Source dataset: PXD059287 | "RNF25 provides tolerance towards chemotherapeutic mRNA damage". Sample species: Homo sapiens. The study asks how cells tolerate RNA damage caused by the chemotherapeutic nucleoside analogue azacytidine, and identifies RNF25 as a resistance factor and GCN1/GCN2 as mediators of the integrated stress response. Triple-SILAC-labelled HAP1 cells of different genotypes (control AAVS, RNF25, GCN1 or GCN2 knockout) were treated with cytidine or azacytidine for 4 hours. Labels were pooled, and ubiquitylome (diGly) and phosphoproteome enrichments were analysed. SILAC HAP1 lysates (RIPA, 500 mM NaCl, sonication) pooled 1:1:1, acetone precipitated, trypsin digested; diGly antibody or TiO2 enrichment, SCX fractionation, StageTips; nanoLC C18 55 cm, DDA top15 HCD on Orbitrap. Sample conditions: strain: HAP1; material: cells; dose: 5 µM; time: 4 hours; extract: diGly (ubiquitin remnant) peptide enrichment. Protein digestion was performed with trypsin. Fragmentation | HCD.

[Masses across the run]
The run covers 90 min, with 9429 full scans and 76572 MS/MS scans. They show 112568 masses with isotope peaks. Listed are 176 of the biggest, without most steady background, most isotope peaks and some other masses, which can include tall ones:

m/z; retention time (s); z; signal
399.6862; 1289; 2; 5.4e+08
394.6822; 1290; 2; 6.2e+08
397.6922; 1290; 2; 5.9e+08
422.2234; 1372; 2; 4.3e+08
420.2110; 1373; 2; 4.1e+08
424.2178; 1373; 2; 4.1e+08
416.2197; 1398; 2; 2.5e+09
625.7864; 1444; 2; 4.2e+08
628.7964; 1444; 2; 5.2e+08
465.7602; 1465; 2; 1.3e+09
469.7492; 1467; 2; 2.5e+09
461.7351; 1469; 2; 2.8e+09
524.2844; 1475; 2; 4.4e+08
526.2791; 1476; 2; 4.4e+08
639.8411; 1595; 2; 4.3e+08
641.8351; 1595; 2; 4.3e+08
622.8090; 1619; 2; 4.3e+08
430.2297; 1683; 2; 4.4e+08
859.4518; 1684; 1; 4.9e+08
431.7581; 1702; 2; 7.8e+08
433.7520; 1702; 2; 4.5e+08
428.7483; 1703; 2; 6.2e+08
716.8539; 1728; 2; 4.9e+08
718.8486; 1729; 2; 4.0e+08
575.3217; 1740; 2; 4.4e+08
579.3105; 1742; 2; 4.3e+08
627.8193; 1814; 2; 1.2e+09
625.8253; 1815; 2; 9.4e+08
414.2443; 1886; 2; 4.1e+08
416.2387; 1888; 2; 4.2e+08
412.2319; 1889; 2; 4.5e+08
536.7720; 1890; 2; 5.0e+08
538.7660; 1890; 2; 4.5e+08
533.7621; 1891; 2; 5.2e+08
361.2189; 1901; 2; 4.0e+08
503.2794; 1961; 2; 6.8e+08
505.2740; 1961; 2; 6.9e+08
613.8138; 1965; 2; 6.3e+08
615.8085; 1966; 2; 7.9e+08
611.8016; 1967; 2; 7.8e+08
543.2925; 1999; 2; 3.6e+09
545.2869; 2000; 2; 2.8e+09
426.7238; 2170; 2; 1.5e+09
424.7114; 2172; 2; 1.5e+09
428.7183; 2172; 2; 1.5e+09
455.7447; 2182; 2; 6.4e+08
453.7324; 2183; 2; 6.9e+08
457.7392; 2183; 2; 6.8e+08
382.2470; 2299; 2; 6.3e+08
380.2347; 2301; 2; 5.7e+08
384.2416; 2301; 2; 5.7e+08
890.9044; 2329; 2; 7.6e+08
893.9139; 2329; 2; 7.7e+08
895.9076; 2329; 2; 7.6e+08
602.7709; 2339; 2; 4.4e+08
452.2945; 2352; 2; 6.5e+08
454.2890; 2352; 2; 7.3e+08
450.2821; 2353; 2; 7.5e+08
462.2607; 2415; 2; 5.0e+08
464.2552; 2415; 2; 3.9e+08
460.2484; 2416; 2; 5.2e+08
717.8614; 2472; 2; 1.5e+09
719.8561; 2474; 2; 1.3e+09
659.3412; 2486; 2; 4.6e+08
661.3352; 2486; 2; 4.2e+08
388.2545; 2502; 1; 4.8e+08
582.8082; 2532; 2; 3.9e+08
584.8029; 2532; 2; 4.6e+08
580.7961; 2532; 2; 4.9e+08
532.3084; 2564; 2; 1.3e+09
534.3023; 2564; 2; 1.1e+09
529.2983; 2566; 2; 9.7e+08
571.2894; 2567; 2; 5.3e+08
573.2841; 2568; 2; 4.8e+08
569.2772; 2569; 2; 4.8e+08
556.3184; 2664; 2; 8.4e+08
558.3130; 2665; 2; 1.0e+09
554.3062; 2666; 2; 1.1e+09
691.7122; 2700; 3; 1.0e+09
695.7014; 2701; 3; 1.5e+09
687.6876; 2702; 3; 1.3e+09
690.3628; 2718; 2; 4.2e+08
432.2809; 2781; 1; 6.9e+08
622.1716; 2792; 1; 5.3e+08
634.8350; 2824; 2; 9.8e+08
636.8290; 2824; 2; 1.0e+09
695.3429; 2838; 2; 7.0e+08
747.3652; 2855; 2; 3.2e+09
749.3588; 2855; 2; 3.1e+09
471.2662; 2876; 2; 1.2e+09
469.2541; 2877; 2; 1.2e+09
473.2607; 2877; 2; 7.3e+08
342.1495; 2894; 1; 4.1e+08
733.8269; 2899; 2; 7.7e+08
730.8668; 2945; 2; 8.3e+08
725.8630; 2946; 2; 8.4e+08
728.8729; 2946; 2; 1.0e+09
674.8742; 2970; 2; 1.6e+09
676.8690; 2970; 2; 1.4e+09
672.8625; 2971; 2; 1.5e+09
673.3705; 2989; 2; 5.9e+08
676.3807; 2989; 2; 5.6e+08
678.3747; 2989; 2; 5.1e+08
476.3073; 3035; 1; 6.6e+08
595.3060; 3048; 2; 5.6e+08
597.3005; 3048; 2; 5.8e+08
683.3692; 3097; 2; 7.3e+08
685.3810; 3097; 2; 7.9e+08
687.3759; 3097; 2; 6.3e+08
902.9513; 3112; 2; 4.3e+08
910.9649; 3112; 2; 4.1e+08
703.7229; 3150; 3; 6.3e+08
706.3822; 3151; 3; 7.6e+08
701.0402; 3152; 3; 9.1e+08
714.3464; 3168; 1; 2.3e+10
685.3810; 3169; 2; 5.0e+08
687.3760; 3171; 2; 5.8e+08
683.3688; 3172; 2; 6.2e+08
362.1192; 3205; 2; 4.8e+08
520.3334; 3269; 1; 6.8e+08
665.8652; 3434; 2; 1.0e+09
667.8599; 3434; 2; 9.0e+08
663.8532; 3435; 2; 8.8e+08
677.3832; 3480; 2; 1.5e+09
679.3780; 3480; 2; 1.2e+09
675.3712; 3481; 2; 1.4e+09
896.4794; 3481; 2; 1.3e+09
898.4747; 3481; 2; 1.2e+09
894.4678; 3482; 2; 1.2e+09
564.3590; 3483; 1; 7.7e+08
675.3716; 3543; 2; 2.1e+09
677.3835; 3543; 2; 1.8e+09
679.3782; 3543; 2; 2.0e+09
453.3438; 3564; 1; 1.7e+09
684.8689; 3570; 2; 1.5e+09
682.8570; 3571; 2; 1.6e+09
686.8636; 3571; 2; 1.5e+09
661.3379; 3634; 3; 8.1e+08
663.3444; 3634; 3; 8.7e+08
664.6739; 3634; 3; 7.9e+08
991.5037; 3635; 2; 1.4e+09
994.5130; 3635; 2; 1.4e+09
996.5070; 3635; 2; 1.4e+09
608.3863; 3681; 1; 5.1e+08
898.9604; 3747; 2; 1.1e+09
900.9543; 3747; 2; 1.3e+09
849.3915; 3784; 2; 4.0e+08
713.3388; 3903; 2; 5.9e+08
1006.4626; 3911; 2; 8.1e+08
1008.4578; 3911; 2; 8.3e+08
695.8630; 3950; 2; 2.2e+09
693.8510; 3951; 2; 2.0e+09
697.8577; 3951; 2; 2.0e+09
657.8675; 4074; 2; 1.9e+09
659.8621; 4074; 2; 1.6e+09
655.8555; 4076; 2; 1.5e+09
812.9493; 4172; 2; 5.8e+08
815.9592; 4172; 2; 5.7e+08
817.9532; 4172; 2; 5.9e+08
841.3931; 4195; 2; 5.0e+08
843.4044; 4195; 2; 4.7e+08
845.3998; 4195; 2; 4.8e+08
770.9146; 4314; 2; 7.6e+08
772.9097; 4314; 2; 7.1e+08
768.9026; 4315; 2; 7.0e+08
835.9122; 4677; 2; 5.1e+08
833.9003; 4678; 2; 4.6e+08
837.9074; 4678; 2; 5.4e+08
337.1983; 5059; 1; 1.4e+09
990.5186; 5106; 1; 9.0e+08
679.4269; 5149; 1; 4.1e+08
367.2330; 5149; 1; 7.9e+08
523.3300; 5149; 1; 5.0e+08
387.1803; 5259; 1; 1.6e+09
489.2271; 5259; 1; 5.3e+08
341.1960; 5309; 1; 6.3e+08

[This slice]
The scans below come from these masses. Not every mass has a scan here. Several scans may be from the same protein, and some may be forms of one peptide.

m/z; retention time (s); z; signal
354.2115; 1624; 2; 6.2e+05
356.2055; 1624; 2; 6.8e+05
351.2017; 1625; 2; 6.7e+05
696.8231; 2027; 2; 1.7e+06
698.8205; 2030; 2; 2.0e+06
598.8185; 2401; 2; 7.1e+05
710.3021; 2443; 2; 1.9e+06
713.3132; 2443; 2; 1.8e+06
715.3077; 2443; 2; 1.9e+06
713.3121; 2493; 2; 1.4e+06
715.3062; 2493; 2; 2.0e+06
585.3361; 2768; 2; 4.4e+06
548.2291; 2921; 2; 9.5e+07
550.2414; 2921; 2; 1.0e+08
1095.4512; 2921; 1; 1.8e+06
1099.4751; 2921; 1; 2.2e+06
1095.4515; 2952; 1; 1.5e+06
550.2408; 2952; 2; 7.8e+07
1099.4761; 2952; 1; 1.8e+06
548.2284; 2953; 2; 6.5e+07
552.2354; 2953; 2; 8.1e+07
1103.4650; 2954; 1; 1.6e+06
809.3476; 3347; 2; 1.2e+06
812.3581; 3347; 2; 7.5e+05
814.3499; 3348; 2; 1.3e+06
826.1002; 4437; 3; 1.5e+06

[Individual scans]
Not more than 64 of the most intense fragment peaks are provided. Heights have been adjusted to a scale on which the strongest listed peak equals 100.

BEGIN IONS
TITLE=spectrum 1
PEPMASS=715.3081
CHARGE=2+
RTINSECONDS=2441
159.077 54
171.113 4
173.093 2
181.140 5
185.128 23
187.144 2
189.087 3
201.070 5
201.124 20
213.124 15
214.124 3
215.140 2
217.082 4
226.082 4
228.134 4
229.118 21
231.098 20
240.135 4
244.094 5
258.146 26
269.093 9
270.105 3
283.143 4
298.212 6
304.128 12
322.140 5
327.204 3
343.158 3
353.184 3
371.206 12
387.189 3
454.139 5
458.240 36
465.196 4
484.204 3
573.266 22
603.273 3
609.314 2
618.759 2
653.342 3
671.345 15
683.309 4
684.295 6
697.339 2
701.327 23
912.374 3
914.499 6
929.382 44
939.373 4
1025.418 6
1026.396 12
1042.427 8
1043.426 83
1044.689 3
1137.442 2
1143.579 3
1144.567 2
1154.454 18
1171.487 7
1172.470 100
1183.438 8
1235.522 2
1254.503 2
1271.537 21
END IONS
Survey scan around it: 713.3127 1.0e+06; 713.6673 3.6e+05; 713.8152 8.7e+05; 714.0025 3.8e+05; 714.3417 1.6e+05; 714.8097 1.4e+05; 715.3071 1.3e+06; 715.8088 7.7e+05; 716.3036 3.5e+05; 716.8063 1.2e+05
Peptide call: SAVENC[+125.0477]QDSWR[+10.0083]
Match confidence: 90%
Source protein: 6-phosphogluconate dehydrogenase, decarboxylating (PGD, P52209)
Matched peaks: 1172.470 is y8, 1043.426 is y7, 159.077 is b2, 929.382 is y6, 458.240 is y3, 258.146 is b3, 185.128 is y1, 701.327 is y5, 573.266 is y4, 229.118 is internal-VE, 1271.537 is y9, 201.124 is internal-VE-CO, 1154.454 is y8-H2O, 1026.396 is y7-NH3, 371.206 is y2, 684.295 is y5-NH3, 1025.418 is y7-H2O, 244.094 is internal-EN, 240.135 is b3-H2O, 226.082 is internal-EN-H2O, 171.113 is internal-AV, 683.309 is y5-H2O, 465.196 is y6²⁺, 387.189 is b4, 484.204 is b5-NH3, 1254.503 is y9-NH3

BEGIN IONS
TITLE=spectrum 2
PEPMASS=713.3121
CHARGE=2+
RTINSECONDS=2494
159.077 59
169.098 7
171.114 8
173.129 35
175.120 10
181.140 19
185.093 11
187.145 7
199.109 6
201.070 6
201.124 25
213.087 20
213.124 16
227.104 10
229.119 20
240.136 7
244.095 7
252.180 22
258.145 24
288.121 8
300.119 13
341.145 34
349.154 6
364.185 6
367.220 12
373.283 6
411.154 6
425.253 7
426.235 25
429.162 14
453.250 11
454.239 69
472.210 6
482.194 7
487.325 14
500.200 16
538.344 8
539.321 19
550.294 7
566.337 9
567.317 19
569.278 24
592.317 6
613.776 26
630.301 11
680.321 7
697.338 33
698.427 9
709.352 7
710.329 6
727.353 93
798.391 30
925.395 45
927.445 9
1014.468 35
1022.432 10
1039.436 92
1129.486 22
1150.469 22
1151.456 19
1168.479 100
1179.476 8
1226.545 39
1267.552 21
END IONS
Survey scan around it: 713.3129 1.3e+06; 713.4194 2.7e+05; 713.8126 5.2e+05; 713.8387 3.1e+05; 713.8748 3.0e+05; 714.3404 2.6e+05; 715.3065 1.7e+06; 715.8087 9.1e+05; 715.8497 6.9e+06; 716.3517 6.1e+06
Relative to scan 1, the neutral mass is about 3.99 Da lighter. Shared peaks include that scan's b2 and b3. Shifted by that mass: scan 1's y1 to 181.140, y2 to 367.220, y4 to 569.278, y5 to 697.338, y6 to 925.395.
Peptide call: SAVENC[+125.0477]QDSWR[+6.0201]
Match confidence: 90%
Source protein: 6-phosphogluconate dehydrogenase, decarboxylating (PGD, P52209)
Matched peaks: 1168.479 is y8, 1039.436 is y7, 159.077 is b2, 925.395 is y6, 697.338 is y5, 569.278 is y4, 258.145 is b3, 1150.469 is y8-H2O, 1267.552 is y9, 181.140 is y1, 1151.456 is y8-NH3, 367.220 is y2, 240.136 is b3-H2O

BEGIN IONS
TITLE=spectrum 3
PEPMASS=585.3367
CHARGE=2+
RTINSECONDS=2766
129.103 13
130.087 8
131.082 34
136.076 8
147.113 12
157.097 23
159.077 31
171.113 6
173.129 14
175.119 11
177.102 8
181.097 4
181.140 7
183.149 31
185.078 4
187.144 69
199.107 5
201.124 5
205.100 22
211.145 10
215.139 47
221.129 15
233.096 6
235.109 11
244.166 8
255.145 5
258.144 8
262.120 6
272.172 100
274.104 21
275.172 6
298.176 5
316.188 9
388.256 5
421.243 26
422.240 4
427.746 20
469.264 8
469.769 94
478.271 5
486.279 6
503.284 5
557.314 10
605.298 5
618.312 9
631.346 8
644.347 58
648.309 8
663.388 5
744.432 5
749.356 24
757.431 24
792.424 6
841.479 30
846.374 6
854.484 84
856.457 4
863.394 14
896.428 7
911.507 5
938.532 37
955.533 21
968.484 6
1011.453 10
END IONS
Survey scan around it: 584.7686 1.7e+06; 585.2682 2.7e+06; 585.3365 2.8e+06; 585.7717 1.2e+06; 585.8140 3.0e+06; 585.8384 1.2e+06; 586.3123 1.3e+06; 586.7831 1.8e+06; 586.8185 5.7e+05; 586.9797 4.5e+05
Peptide call: TLTPISAAYAR(+6.02)
Match confidence: 99%
Source protein: Bifunctional purine biosynthesis protein ATIC (ATIC, P31939)
Matched peaks: 854.484 is y8, 187.144 is a2, 644.347 is y6, 215.139 is b2, 757.431 is y7, 955.533 is y9, 427.746 is y8²⁺, 557.314 is y5, 316.188 is b3, 469.264 is y9-H2O²⁺, 136.076 is imm. Y, 181.140 is y1, 486.279 is y4, 298.176 is b3-H2O, 478.271 is y9²⁺

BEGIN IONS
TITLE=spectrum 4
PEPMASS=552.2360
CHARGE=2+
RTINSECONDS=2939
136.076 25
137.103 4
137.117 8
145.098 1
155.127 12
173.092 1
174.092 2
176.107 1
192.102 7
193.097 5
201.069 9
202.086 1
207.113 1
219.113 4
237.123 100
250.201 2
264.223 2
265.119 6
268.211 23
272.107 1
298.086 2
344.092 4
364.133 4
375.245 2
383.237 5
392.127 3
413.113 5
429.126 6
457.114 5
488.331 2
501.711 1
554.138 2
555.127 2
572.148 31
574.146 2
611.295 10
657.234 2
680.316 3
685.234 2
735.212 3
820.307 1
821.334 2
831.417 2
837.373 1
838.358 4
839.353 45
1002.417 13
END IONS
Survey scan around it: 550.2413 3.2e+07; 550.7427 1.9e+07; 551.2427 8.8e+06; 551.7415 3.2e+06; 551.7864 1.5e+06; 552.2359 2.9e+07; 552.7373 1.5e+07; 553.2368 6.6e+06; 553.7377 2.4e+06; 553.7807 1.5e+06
Peptide call: TYC[+125.0477]C[+125.0477]DLK[+8.0142]
Match confidence: 90%
Source protein: Mitochondrial carrier homolog 2 (MTCH2, Q9Y6C9)
Matched peaks: 237.123 is a2, 839.353 is y5, 572.148 is internal-C[+125.0477]C[+125.0477]D, 136.076 is imm. Y, 268.211 is y2, 1002.417 is y6, 155.127 is y1, 611.295 is y4, 137.117 is y1-H2O, 265.119 is b2, 383.237 is y3, 344.092 is internal-C[+125.0477]D, 364.133 is internal-YC[+125.0477]-CO, 392.127 is internal-YC[+125.0477], 735.212 is internal-YC[+125.0477]C[+125.0477]D, 250.201 is y2-H2O, 685.234 is internal-C[+125.0477]C[+125.0477]DL, 821.334 is y5-H2O, 501.711 is y6²⁺

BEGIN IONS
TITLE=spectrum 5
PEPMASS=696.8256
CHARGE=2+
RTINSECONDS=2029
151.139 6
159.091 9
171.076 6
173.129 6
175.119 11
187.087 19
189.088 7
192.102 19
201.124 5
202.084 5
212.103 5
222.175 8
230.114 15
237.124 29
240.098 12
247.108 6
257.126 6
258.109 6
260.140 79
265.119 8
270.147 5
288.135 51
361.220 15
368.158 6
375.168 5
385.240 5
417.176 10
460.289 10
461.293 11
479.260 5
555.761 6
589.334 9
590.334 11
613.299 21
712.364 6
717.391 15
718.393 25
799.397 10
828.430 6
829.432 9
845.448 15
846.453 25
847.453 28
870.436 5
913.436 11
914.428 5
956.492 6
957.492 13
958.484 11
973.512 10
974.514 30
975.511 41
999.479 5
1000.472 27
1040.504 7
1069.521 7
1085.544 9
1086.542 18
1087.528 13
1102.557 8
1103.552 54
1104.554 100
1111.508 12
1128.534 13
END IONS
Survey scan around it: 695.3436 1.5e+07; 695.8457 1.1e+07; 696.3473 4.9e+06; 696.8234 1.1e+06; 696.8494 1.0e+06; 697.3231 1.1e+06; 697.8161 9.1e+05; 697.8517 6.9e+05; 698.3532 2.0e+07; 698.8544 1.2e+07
Peptide call: YTQSNSVC[+125.0477]YAK[+4.0251]
Match confidence: 90%
Source protein: Bifunctional purine biosynthesis protein ATIC (ATIC, P31939)
Matched peaks: 237.124 is a2, 1000.472 is y8, 613.299 is y4, 1128.534 is y9, 1111.508 is y9-NH3, 913.436 is y7, 799.397 is y6, 265.119 is b2, 222.175 is y2, 247.108 is b2-H2O, 555.761 is y9-H2O²⁺, 151.139 is y1, 712.364 is y5, 375.168 is b3-H2O, 385.240 is y3

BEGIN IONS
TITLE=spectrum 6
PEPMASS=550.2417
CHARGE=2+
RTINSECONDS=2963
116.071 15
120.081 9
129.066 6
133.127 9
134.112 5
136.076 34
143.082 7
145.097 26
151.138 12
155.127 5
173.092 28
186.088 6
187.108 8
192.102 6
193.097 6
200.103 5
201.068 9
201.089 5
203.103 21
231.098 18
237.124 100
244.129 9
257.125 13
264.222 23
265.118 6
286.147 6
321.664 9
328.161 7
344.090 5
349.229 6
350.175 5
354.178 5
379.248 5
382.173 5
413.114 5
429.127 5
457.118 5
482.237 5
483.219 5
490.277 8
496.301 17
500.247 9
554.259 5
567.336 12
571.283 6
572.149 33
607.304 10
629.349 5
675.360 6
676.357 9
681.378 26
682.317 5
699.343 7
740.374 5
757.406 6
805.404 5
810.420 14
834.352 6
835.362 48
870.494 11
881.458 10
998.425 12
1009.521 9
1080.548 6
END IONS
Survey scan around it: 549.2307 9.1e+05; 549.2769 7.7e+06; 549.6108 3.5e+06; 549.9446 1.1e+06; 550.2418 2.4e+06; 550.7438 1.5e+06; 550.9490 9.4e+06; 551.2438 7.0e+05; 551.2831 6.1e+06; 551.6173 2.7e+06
Against scan 4, the neutral mass is about 3.99 Da lighter. Shared peaks include scan 4's b2. Shifted by that mass: scan 4's y1 to 151.138, y2 to 264.222, y3 to 379.248, y4 to 607.304, y5 to 835.362.
Peptide call: TYC[+125.0477]C[+125.0477]DLK[+4.0251]
Match confidence: 90%
Source protein: Mitochondrial carrier homolog 2 (MTCH2, Q9Y6C9)
Matched peaks: 237.124 is a2, 835.362 is y5, 136.076 is imm. Y, 572.149 is internal-C[+125.0477]C[+125.0477]D, 264.222 is y2, 998.425 is y6, 151.138 is y1, 607.304 is y4, 133.127 is y1-H2O, 265.118 is b2, 134.112 is y1-NH3, 379.248 is y3

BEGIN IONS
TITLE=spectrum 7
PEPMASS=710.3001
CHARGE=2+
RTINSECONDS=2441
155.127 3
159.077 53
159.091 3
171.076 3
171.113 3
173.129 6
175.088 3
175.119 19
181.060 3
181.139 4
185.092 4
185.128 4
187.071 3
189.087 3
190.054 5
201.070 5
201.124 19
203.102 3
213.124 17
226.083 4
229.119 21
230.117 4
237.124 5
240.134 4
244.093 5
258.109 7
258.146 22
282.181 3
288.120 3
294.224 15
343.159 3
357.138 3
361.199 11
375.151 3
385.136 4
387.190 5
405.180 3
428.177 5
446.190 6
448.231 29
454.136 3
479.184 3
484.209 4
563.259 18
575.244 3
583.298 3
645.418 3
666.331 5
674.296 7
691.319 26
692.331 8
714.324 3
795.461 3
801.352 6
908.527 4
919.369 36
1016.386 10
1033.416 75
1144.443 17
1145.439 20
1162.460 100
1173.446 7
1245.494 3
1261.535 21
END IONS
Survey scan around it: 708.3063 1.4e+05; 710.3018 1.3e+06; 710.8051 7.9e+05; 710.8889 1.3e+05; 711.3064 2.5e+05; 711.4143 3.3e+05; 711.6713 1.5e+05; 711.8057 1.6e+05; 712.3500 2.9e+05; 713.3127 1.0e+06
Against scan 2, the neutral mass is about 6.02 Da lighter. The peaks in common include that scan's b2 and b3. Moved by the same mass: scan 2's y1 to 175.119, y2 to 361.199, y4 to 563.259, y5 to 691.319, y6 to 919.369.
Peptide call: SAVENC[+125.0477]QDSWR
Match confidence: 90%
Source protein: 6-phosphogluconate dehydrogenase, decarboxylating (PGD, P52209)
Matched peaks: 1162.460 is y8, 1033.416 is y7, 159.077 is b2, 919.369 is y6, 448.231 is y3, 691.319 is y5, 258.146 is b3, 1261.535 is y9, 229.119 is internal-VE, 1145.439 is y8-NH3, 201.124 is internal-VE-CO, 175.119 is y1, 563.259 is y4, 1144.443 is y8-H2O, 361.199 is y2, 1016.386 is y7-NH3, 674.296 is y5-NH3, 244.093 is internal-EN, 387.190 is b4, 484.209 is b5-NH3, 240.134 is b3-H2O, 226.083 is internal-EN-H2O, 343.159 is internal-VEN, 171.113 is internal-AV, 159.091 is imm. W, 1245.494 is b10

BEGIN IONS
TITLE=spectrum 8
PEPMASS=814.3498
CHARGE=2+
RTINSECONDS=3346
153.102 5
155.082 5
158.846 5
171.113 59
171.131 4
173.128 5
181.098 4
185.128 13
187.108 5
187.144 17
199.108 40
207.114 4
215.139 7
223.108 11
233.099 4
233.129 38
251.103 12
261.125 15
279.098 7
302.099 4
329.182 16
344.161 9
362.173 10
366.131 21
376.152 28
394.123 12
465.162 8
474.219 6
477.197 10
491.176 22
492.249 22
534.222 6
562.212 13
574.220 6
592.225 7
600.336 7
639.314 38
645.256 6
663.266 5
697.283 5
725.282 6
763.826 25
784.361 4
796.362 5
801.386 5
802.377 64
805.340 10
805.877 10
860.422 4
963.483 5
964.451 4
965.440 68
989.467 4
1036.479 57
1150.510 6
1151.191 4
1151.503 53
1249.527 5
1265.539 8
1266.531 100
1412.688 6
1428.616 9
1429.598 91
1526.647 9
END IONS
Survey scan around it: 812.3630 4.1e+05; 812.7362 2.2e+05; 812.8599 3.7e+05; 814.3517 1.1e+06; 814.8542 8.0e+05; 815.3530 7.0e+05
Peptide call: TPYDDAYYFYGSR(+10.01)
Match confidence: 99%
Source protein: Centrosome and spindle pole-associated protein 1 (CSPP1, Q1MSJ5)
Matched peaks: 1266.531 is y10, 1429.598 is y11, 965.440 is y7, 802.377 is y6, 171.113 is a2, 1036.479 is y8, 1151.503 is y9, 199.108 is b2, 639.314 is y5, 233.129 is internal-PY-CO, 376.152 is internal-PYD, 763.826 is y12²⁺, 491.176 is internal-PYDD, 492.249 is y4, 329.182 is y3, 261.125 is internal-PY, 185.128 is y1, 562.212 is internal-PYDDA, 394.123 is internal-YDD, 251.103 is internal-YD-CO, 477.197 is b4, 805.340 is parent-H2O²⁺, 362.173 is b3, 344.161 is b3-H2O, 1526.647 is y12, 465.162 is internal-YDDA, 279.098 is internal-YD, 592.225 is b5, 474.219 is y7-H2O²⁺, 645.256 is b6-H2O, 725.282 is internal-PYDDAY, 574.220 is b5-H2O, 663.266 is b6, 181.098 is b2-H2O, 784.361 is y6-H2O, 302.099 is internal-DDA

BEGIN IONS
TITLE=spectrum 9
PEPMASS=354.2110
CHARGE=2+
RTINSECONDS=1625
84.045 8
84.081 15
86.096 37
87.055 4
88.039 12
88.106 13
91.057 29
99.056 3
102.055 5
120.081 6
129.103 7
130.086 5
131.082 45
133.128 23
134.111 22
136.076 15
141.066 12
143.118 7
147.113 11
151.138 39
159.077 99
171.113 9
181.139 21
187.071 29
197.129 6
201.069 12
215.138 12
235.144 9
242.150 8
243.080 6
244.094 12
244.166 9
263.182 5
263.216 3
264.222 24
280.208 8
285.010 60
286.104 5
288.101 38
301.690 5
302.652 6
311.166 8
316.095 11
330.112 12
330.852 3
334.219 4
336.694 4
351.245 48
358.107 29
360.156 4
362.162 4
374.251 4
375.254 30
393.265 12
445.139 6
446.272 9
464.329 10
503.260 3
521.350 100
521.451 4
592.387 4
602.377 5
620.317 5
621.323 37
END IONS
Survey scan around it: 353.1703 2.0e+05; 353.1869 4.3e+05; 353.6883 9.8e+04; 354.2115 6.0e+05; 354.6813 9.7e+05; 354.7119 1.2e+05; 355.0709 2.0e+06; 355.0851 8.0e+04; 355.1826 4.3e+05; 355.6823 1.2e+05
Peptide call: DAGLAVR(+6.02)
Match confidence: 99%
Source protein: Bifunctional purine biosynthesis protein ATIC (ATIC, P31939)
Matched peaks: 521.350 is y5, 159.077 is a2, 351.245 is y3, 86.096 is imm. L/I, 187.071 is b2, 181.139 is y1, 244.094 is b3, 88.039 is a1, 464.329 is y4, 280.208 is y2, 242.150 is internal-AGL, 263.182 is y2-NH3, 592.387 is y6, 334.219 is y3-NH3

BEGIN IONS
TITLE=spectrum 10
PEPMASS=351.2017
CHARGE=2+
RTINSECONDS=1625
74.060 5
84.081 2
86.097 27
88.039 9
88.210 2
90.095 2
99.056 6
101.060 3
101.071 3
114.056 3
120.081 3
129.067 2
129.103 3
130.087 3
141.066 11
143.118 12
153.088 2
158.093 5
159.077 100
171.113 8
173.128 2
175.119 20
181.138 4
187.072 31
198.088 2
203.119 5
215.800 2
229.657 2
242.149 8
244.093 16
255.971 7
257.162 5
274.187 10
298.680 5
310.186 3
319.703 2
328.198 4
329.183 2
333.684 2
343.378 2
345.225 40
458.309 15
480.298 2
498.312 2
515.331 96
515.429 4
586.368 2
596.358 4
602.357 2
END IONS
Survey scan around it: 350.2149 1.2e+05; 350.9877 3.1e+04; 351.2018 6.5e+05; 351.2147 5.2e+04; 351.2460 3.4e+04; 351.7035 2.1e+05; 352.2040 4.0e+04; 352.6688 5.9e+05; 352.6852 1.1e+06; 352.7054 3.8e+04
Relative to scan 9, the neutral mass is about 6.02 Da lighter. Recurring here: scan 9's b2 and b3. Shifted by that mass: that scan's y1 to 175.119, y2 to 274.187, y3 to 345.225, y4 to 458.309, y5 to 515.331.
Peptide call: DAGLAVR
Match confidence: 99%
Source protein: Bifunctional purine biosynthesis protein ATIC (ATIC, P31939)
Matched peaks: 159.077 is a2, 515.331 is y5, 345.225 is y3, 187.072 is b2, 86.097 is imm. L/I, 175.119 is y1, 244.093 is b3, 458.309 is y4, 143.118 is internal-GL-CO, 274.187 is y2, 88.039 is a1, 242.149 is internal-AGL, 171.113 is internal-GL, 158.093 is y1-NH3, 257.162 is y2-NH3, 328.198 is y3-NH3, 101.071 is internal-AG-CO, 586.368 is y6, 229.657 is y4²⁺, 129.067 is internal-AG

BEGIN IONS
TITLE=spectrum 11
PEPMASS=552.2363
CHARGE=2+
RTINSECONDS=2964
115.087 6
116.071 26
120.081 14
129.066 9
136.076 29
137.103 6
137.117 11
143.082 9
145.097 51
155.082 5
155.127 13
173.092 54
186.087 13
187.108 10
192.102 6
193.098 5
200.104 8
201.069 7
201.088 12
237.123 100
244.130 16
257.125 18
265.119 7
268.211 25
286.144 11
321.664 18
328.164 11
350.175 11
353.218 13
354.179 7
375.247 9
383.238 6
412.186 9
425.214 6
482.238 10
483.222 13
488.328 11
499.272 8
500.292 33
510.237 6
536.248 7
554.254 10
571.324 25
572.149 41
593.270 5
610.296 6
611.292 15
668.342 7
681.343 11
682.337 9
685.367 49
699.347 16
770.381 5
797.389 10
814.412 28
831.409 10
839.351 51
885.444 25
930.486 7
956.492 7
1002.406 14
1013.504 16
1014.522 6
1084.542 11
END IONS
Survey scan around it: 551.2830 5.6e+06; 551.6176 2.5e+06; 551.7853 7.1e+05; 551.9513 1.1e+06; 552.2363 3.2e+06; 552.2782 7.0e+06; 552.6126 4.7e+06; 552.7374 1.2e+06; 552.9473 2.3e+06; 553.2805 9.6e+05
Same precursor as scan 4 and at about the same time. Recurring here: scan 4's b2, y1, y2, y3, y4, y5 and y6.
Peptide call: TYC[+125.0477]C[+125.0477]DLK[+8.0142]
Match confidence: 90%
Source protein: Mitochondrial carrier homolog 2 (MTCH2, Q9Y6C9)
Matched peaks: 237.123 is a2, 839.351 is y5, 572.149 is internal-C[+125.0477]C[+125.0477]D, 136.076 is imm. Y, 268.211 is y2, 611.292 is y4, 1002.406 is y6, 155.127 is y1, 137.117 is y1-H2O, 265.119 is b2, 383.238 is y3

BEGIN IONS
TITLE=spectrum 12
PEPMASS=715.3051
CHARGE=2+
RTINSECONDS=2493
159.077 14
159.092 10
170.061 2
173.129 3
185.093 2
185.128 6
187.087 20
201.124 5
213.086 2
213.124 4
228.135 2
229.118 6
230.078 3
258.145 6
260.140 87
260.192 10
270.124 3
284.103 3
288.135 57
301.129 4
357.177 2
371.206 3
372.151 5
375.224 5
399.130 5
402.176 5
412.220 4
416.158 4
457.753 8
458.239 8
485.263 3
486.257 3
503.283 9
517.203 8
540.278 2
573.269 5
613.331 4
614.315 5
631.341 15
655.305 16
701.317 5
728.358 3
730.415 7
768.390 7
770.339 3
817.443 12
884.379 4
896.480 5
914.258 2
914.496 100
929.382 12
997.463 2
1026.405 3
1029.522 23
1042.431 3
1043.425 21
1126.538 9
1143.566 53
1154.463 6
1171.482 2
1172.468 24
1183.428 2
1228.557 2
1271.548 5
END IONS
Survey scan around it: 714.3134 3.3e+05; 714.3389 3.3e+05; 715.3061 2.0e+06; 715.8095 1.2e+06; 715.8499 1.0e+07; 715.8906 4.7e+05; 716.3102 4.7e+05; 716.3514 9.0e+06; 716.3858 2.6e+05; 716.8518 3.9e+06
The same precursor as scan 1. Shared peaks include that scan's b3, y1, y2, y3, y4, y6, y7 and y8.
Peptide call: SAVENC[+125.0477]QDSWR[+10.0083]
Match confidence: 90%
Source protein: 6-phosphogluconate dehydrogenase, decarboxylating (PGD, P52209)
Matched peaks: 1172.468 is y8, 1043.425 is y7, 159.077 is b2, 929.382 is y6, 159.092 is imm. W, 458.239 is y3, 258.145 is b3, 185.128 is y1, 1154.463 is y8-H2O, 573.269 is y4, 1026.405 is y7-NH3, 371.206 is y2

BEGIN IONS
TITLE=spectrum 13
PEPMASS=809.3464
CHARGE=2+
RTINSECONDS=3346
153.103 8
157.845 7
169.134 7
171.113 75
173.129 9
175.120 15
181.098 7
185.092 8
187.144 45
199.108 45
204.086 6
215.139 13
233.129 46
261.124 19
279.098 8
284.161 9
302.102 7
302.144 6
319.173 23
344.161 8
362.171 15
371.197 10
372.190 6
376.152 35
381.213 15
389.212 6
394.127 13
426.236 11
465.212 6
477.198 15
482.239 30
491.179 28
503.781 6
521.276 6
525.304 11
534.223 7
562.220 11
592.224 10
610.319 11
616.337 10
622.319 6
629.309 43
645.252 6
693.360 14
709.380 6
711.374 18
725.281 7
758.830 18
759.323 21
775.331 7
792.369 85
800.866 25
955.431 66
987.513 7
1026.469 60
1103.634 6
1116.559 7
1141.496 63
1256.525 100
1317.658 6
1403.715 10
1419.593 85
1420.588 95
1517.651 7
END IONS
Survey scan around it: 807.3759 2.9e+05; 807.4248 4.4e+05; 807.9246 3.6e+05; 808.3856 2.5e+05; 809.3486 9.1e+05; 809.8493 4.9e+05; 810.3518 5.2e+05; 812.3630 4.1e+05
Relative to scan 8, this peptide measures about 10.01 Da lighter. Shared peaks include that scan's b2, b3, b4 and b5. Shifted by that mass: that scan's y1 to 175.120, y3 to 319.173, y4 to 482.239, y5 to 629.309, y6 to 792.369.
Peptide call: TPYDDAYYFYGSR
Match confidence: 99%
Source protein: Centrosome and spindle pole-associated protein 1 (CSPP1, Q1MSJ5)
Matched peaks: 1256.525 is y10, 1420.588 is y11 iso1, 1419.593 is y11, 792.369 is y6, 171.113 is a2, 955.431 is y7, 1141.496 is y9, 1026.469 is y8, 233.129 is internal-PY-CO, 199.108 is b2, 629.309 is y5, 376.152 is internal-PYD, 482.239 is y4, 491.179 is internal-PYDD, 319.173 is y3, 261.124 is internal-PY, 758.830 is y12²⁺, 175.120 is y1, 477.198 is b4, 362.171 is b3, 394.127 is internal-YDD, 592.224 is b5, 279.098 is internal-YD, 344.161 is b3-H2O, 725.281 is internal-PYDDAY, 181.098 is b2-H2O, 645.252 is b6-H2O, 302.144 is y3-NH3, 465.212 is y4-NH3

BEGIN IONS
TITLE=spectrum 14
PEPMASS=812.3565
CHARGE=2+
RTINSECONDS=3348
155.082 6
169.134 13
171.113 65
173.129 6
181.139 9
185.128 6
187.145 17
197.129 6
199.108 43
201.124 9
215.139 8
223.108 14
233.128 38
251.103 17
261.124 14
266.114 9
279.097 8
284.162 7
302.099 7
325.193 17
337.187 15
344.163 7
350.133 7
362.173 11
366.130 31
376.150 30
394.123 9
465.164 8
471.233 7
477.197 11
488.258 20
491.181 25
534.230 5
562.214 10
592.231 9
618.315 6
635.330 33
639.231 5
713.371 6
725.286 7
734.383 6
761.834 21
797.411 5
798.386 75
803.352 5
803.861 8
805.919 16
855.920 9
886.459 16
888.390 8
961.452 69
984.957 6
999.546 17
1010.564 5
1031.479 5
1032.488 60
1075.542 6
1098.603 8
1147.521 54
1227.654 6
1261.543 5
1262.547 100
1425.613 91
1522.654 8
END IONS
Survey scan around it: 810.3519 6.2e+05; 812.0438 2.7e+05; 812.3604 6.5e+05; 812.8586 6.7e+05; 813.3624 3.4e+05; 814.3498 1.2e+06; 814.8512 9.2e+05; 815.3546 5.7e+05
Compared with scan 13, the neutral mass is about 6.02 Da heavier. The peaks in common include scan 13's b2, b3, b4 and b5. Moved by the same mass: that scan's y1 to 181.139, y3 to 325.193, y4 to 488.258, y5 to 635.330, y6 to 798.386.
Peptide call: TPYDDAYYFYGSR(+6.02)
Match confidence: 99%
Source protein: Centrosome and spindle pole-associated protein 1 (CSPP1, Q1MSJ5)
Matched peaks: 1262.547 is y10, 1425.613 is y11, 798.386 is y6, 961.452 is y7, 171.113 is a2, 1032.488 is y8, 1147.521 is y9, 199.108 is b2, 233.128 is internal-PY-CO, 635.330 is y5, 376.150 is internal-PYD, 491.181 is internal-PYDD, 761.834 is y12²⁺, 488.258 is y4, 325.193 is y3, 251.103 is internal-YD-CO, 261.124 is internal-PY, 477.197 is b4, 362.173 is b3, 562.214 is internal-PYDDA, 181.139 is y1, 394.123 is internal-YDD, 592.231 is b5, 279.097 is internal-YD, 1522.654 is y12, 465.164 is internal-YDDA, 471.233 is y4-NH3, 350.133 is internal-DAY, 302.099 is internal-DDA, 344.163 is b3-H2O, 803.352 is parent-H2O²⁺

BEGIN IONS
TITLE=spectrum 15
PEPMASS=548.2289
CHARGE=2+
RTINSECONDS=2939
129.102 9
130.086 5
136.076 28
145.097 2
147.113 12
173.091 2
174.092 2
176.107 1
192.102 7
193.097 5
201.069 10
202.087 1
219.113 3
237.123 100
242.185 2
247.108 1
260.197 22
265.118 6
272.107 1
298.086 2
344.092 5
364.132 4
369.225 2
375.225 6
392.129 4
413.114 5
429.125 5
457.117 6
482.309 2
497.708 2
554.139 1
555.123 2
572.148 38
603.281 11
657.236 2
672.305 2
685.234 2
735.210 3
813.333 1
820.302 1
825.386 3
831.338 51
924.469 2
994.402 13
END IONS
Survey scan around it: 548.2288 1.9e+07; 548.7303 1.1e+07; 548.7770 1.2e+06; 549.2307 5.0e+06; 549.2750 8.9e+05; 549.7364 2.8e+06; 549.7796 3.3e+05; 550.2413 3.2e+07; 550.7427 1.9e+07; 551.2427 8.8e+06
Against scan 6, the neutral mass is about 4.03 Da lighter. Shared peaks include that scan's b2. Shifted by that mass: scan 6's y1 to 147.113, y2 to 260.197, y3 to 375.225, y4 to 603.281, y5 to 831.338.
Peptide call: TYC[+125.0477]C[+125.0477]DLK
Match confidence: 90%
Source protein: Mitochondrial carrier homolog 2 (MTCH2, Q9Y6C9)
Matched peaks: 237.123 is a2, 831.338 is y5, 572.148 is internal-C[+125.0477]C[+125.0477]D, 136.076 is imm. Y, 260.197 is y2, 994.402 is y6, 147.113 is y1, 603.281 is y4, 129.102 is y1-H2O, 265.118 is b2, 375.225 is y3, 130.086 is y1-NH3, 344.092 is internal-C[+125.0477]D, 392.129 is internal-YC[+125.0477], 364.132 is internal-YC[+125.0477]-CO, 735.210 is internal-YC[+125.0477]C[+125.0477]D, 685.234 is internal-C[+125.0477]C[+125.0477]DL, 242.185 is y2-H2O, 497.708 is y6²⁺, 813.333 is y5-H2O, 247.108 is b2-H2O

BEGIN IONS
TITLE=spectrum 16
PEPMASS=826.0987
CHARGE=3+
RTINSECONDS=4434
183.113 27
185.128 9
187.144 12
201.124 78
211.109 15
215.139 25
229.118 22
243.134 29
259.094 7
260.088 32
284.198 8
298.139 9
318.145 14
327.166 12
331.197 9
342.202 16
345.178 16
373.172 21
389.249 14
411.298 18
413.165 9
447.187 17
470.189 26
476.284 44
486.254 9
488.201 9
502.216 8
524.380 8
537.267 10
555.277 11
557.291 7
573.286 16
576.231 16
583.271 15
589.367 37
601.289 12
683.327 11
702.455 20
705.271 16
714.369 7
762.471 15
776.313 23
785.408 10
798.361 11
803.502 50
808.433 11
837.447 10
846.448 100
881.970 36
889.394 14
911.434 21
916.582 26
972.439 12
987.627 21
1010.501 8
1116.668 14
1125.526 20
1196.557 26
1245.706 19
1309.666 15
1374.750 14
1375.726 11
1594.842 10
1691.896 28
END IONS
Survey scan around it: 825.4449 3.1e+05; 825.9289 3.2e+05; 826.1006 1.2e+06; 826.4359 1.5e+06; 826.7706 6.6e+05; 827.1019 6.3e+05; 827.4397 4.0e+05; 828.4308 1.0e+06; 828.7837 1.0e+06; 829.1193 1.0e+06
Peptide call: EVSDGIIAPGYEEEALTILSK(+114.04)K
Match confidence: 98%
Source protein: Bifunctional purine biosynthesis protein ATIC (ATIC, P31939)
Matched peaks: 846.448 is y14²⁺, 201.124 is a2, 803.502 is y6, 476.284 is y3, 589.367 is y4, 881.970 is y15²⁺, 260.088 is internal-SDG, 1691.896 is y14, 916.582 is y7, 470.189 is b5-H2O, 215.139 is internal-LT, 229.118 is b2, 987.627 is y8, 373.172 is internal-SDGI, 702.455 is y5, 1245.706 is y10, 447.187 is internal-PGYE, 573.286 is a6, 576.231 is internal-PGYEE, 705.271 is internal-PGYEEE, 211.109 is b2-H2O, 583.271 is b6-H2O, 1374.750 is y11, 389.249 is y2, 1116.668 is y9, 318.145 is internal-PGY, 187.144 is internal-LT-CO, 601.289 is b6, 1594.842 is y13, 837.447 is y14-H2O²⁺, 785.408 is b8, 185.128 is internal-IA, 488.201 is b5, 298.139 is b3-H2O, 413.165 is b4-H2O, 284.198 is internal-GII, 714.369 is b7, 259.094 is internal-EE

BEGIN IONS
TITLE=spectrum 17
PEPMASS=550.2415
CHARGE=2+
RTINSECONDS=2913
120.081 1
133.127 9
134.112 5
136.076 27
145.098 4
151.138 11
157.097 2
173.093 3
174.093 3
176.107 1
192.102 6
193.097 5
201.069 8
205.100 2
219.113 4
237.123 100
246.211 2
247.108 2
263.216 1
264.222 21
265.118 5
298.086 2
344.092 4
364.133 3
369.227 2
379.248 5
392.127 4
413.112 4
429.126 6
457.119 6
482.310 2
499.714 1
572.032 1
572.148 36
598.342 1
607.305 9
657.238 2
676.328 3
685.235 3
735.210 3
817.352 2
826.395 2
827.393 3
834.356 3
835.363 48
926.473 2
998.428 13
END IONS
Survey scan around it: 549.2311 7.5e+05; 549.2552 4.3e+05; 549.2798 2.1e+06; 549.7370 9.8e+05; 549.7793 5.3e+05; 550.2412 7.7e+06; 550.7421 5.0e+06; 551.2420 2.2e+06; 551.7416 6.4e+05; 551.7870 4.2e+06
Same precursor as scan 6. Shared peaks include scan 6's b2, y1, y2, y3, y4, y5 and y6.
Peptide call: TYC[+125.0477]C[+125.0477]DLK[+4.0251]
Match confidence: 90%
Source protein: Mitochondrial carrier homolog 2 (MTCH2, Q9Y6C9)
Matched peaks: 237.123 is a2, 835.363 is y5, 572.148 is internal-C[+125.0477]C[+125.0477]D, 136.076 is imm. Y, 264.222 is y2, 998.428 is y6, 151.138 is y1, 133.127 is y1-H2O, 607.305 is y4, 429.126 is internal-C[+125.0477]C[+125.0477]-CO, 457.119 is internal-C[+125.0477]C[+125.0477], 265.118 is b2, 379.248 is y3, 134.112 is y1-NH3, 392.127 is internal-YC[+125.0477], 344.092 is internal-C[+125.0477]D, 735.210 is internal-YC[+125.0477]C[+125.0477]D, 364.133 is internal-YC[+125.0477]-CO, 685.235 is internal-C[+125.0477]C[+125.0477]DL, 246.211 is y2-H2O, 247.108 is b2-H2O, 817.352 is y5-H2O, 499.714 is y6²⁺

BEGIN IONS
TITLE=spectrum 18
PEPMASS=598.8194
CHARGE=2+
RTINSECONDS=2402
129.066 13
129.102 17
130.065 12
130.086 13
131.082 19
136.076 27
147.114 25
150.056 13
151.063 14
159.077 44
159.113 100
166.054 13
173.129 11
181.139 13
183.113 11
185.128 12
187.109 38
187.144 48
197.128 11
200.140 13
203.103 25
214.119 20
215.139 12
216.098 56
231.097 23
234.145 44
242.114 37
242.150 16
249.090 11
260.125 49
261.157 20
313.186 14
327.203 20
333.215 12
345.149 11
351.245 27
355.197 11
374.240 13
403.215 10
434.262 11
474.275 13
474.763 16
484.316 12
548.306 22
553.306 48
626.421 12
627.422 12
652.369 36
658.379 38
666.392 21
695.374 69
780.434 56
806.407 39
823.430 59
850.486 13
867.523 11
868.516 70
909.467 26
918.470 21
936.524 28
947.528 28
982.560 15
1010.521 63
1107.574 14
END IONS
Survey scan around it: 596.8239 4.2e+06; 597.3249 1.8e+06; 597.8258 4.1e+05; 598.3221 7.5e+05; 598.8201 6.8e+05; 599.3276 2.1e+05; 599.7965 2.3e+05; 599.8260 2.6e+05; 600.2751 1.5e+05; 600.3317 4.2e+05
Peptide call: SVTENLSDGLR(+6.02)
Match confidence: 90%
Source protein: ATP-binding cassette sub-family B member 10, mitochondrial (ABCB10, Q9NRK6)
Matched peaks: 159.113 is a2, 1010.521 is y9, 780.434 is y7, 553.306 is y5, 187.109 is b2, 351.245 is y3, 909.467 is y8, 666.392 is y6, 181.139 is y1
Probably mixed in: TGTLQFNTVSK (2+), giving 147.114 is y1, 159.077 is b2, 234.145 is y2, 260.125 is b3, 333.215 is y3, 434.262 is y4, 548.306 is y5, 695.374 is y6, 823.430 is y7

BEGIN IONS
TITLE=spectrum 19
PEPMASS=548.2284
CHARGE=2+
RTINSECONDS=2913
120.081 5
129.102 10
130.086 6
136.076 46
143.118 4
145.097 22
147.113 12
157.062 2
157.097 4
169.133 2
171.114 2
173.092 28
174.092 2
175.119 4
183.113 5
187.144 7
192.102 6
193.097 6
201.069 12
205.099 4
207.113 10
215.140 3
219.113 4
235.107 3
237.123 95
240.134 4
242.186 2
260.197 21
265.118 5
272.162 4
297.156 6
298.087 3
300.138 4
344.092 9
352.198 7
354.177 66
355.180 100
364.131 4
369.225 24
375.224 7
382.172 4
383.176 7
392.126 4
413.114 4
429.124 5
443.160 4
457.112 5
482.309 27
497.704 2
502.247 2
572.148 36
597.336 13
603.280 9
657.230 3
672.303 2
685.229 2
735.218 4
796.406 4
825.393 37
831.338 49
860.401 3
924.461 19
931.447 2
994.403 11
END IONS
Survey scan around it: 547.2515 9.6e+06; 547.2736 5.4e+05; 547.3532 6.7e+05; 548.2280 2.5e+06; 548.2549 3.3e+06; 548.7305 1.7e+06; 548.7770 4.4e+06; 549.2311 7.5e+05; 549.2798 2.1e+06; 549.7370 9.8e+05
The same precursor as scan 15 and at about the same time. Shared peaks include scan 15's b2, y1, y2, y3, y4, y5, y6 and y6²⁺.
Peptide call: TYC[+125.0477]C[+125.0477]DLK
Match confidence: 90%
Source protein: Mitochondrial carrier homolog 2 (MTCH2, Q9Y6C9)
Matched peaks: 237.123 is a2, 831.338 is y5, 136.076 is imm. Y, 572.148 is internal-C[+125.0477]C[+125.0477]D, 260.197 is y2, 147.113 is y1, 994.403 is y6, 129.102 is y1-H2O, 603.280 is y4, 375.224 is y3, 130.086 is y1-NH3, 265.118 is b2, 242.186 is y2-H2O, 685.229 is internal-C[+125.0477]C[+125.0477]DL, 497.704 is y6²⁺

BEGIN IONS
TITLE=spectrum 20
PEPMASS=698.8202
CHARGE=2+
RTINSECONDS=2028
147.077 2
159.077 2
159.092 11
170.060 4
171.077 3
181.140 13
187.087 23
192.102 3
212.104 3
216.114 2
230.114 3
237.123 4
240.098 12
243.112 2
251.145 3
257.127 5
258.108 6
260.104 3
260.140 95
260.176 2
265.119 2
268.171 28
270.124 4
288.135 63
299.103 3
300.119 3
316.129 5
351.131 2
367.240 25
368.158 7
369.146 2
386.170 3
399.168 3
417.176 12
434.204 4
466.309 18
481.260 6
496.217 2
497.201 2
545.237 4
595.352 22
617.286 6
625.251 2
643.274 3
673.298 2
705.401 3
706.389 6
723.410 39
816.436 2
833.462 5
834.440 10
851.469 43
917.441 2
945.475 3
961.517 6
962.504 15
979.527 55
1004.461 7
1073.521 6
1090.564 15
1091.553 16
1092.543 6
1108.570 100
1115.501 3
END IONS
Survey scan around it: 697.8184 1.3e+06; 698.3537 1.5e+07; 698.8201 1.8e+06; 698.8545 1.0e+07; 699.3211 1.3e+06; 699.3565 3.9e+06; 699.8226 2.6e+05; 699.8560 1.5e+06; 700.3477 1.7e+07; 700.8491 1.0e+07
Peptide call: no reliable match

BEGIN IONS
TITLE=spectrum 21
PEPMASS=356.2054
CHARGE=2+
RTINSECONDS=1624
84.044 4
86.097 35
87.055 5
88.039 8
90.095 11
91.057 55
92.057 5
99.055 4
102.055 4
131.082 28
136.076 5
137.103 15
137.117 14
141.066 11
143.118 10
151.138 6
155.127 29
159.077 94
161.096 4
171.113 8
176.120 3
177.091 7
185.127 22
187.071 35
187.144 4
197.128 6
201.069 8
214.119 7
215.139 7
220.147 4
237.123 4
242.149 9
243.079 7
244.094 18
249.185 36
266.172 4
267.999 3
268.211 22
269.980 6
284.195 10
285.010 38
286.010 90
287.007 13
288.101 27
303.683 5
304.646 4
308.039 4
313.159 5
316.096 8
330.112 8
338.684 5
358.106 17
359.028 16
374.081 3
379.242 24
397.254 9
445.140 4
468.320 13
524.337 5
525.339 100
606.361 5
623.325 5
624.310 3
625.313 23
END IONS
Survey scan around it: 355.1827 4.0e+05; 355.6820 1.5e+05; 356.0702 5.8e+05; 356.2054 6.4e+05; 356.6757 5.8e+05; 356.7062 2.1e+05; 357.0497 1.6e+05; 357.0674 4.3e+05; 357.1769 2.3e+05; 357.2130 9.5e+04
Compared with scan 10, this peptide measures about 10.01 Da heavier. Recurring here: that scan's b2 and b3. Shifted by that mass: scan 10's y1 to 185.127, y2 to 284.195, y4 to 468.320, y5 to 525.339.
Peptide call: DAGLAVR(+10.01)
Match confidence: 85%
Source protein: Bifunctional purine biosynthesis protein ATIC (ATIC, P31939)
Matched peaks: 525.339 is y5, 159.077 is a2, 187.071 is b2, 86.097 is imm. L/I, 185.127 is y1, 244.094 is b3, 468.320 is y4, 284.195 is y2, 242.149 is internal-AGL, 88.039 is a1

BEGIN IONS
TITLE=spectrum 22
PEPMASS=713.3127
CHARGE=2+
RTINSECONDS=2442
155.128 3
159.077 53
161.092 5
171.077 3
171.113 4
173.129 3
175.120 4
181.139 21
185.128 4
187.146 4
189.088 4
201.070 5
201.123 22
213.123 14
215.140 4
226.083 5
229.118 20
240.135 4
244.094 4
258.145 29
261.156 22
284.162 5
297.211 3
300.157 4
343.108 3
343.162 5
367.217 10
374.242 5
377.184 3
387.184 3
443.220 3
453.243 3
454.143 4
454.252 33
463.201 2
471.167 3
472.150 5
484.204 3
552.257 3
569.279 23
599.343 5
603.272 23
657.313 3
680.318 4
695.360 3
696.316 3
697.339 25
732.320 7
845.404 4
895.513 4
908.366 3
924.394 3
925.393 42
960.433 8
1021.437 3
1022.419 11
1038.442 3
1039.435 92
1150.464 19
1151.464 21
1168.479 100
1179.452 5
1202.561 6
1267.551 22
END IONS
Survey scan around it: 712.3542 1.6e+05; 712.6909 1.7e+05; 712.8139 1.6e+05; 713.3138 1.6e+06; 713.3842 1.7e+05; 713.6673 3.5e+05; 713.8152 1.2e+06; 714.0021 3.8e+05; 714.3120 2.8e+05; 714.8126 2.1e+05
The same precursor as scan 2. Recurring here: scan 2's y1, y2, y4, y5, y6, y7, y8 and y9.
Peptide call: SAVENC[+125.0477]QDSWR[+6.0201]
Match confidence: 90%
Source protein: 6-phosphogluconate dehydrogenase, decarboxylating (PGD, P52209)
Matched peaks: 1168.479 is y8, 1039.435 is y7, 159.077 is b2, 925.393 is y6, 454.252 is y3, 258.145 is b3, 697.339 is y5, 569.279 is y4, 1267.551 is y9, 201.123 is internal-VE-CO, 181.139 is y1, 1151.464 is y8-NH3, 229.118 is internal-VE, 1150.464 is y8-H2O, 1022.419 is y7-NH3, 367.217 is y2, 472.150 is internal-ENC[+125.0477], 226.083 is internal-EN-H2O, 343.162 is internal-VEN, 171.113 is internal-AV, 454.143 is internal-ENC[+125.0477]-H2O, 240.135 is b3-H2O, 244.094 is internal-EN, 300.157 is internal-AVE, 387.184 is b4, 343.108 is internal-NC[+125.0477], 908.366 is y6-NH3, 484.204 is b5-NH3, 552.257 is y4-NH3, 471.167 is internal-NC[+125.0477]Q, 463.201 is y6²⁺

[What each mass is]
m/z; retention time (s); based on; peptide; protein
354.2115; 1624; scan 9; DAGLAVR(+6.02); ATIC
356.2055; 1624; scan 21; DAGLAVR(+10.01); ATIC
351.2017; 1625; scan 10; DAGLAVR; ATIC
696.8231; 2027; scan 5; YTQSNSVC[+125.0477]YAK[+4.0251]; ATIC
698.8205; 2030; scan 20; unassigned; -
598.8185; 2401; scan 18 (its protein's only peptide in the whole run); SVTENLSDGLR(+6.02); ABCB10 (rests on one peptide)
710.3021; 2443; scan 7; SAVENC[+125.0477]QDSWR; PGD
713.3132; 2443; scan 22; SAVENC[+125.0477]QDSWR[+6.0201]; PGD
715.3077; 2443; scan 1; SAVENC[+125.0477]QDSWR[+10.0083]; PGD
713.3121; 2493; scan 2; SAVENC[+125.0477]QDSWR[+6.0201]; PGD
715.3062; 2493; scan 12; SAVENC[+125.0477]QDSWR[+10.0083]; PGD
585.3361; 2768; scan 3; TLTPISAAYAR(+6.02); ATIC
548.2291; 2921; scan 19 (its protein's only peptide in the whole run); TYC[+125.0477]C[+125.0477]DLK; MTCH2 (rests on one peptide)
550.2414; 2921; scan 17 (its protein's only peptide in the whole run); TYC[+125.0477]C[+125.0477]DLK[+4.0251]; MTCH2 (rests on one peptide)
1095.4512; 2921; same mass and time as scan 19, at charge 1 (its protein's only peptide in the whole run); TYC[+125.0477]C[+125.0477]DLK; MTCH2 (rests on one peptide)
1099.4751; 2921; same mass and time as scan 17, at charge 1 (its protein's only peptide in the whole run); TYC[+125.0477]C[+125.0477]DLK[+4.0251]; MTCH2 (rests on one peptide)
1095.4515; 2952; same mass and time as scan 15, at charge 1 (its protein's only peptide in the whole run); TYC[+125.0477]C[+125.0477]DLK; MTCH2 (rests on one peptide)
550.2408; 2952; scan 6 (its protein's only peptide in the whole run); TYC[+125.0477]C[+125.0477]DLK[+4.0251]; MTCH2 (rests on one peptide)
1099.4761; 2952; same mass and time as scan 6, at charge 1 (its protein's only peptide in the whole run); TYC[+125.0477]C[+125.0477]DLK[+4.0251]; MTCH2 (rests on one peptide)
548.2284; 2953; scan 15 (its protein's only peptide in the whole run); TYC[+125.0477]C[+125.0477]DLK; MTCH2 (rests on one peptide)
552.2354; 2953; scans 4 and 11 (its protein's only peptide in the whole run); TYC[+125.0477]C[+125.0477]DLK[+8.0142]; MTCH2 (rests on one peptide)
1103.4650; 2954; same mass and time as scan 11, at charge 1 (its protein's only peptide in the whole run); TYC[+125.0477]C[+125.0477]DLK[+8.0142]; MTCH2 (rests on one peptide)
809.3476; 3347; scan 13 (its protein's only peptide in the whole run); TPYDDAYYFYGSR; CSPP1 (rests on one peptide)
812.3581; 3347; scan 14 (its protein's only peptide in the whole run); TPYDDAYYFYGSR(+6.02); CSPP1 (rests on one peptide)
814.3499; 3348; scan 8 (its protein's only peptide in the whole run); TPYDDAYYFYGSR(+10.01); CSPP1 (rests on one peptide)
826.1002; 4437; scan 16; EVSDGIIAPGYEEEALTILSK(+114.04)K; ATIC

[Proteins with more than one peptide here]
- Scans 3, 5, 9, 10, 16 and 21: 4 peptides of Bifunctional purine biosynthesis protein ATIC (ATIC, P31939). These scans cover residues 43-49, 295-305, 336-357 and 427-437 of its 592 residues.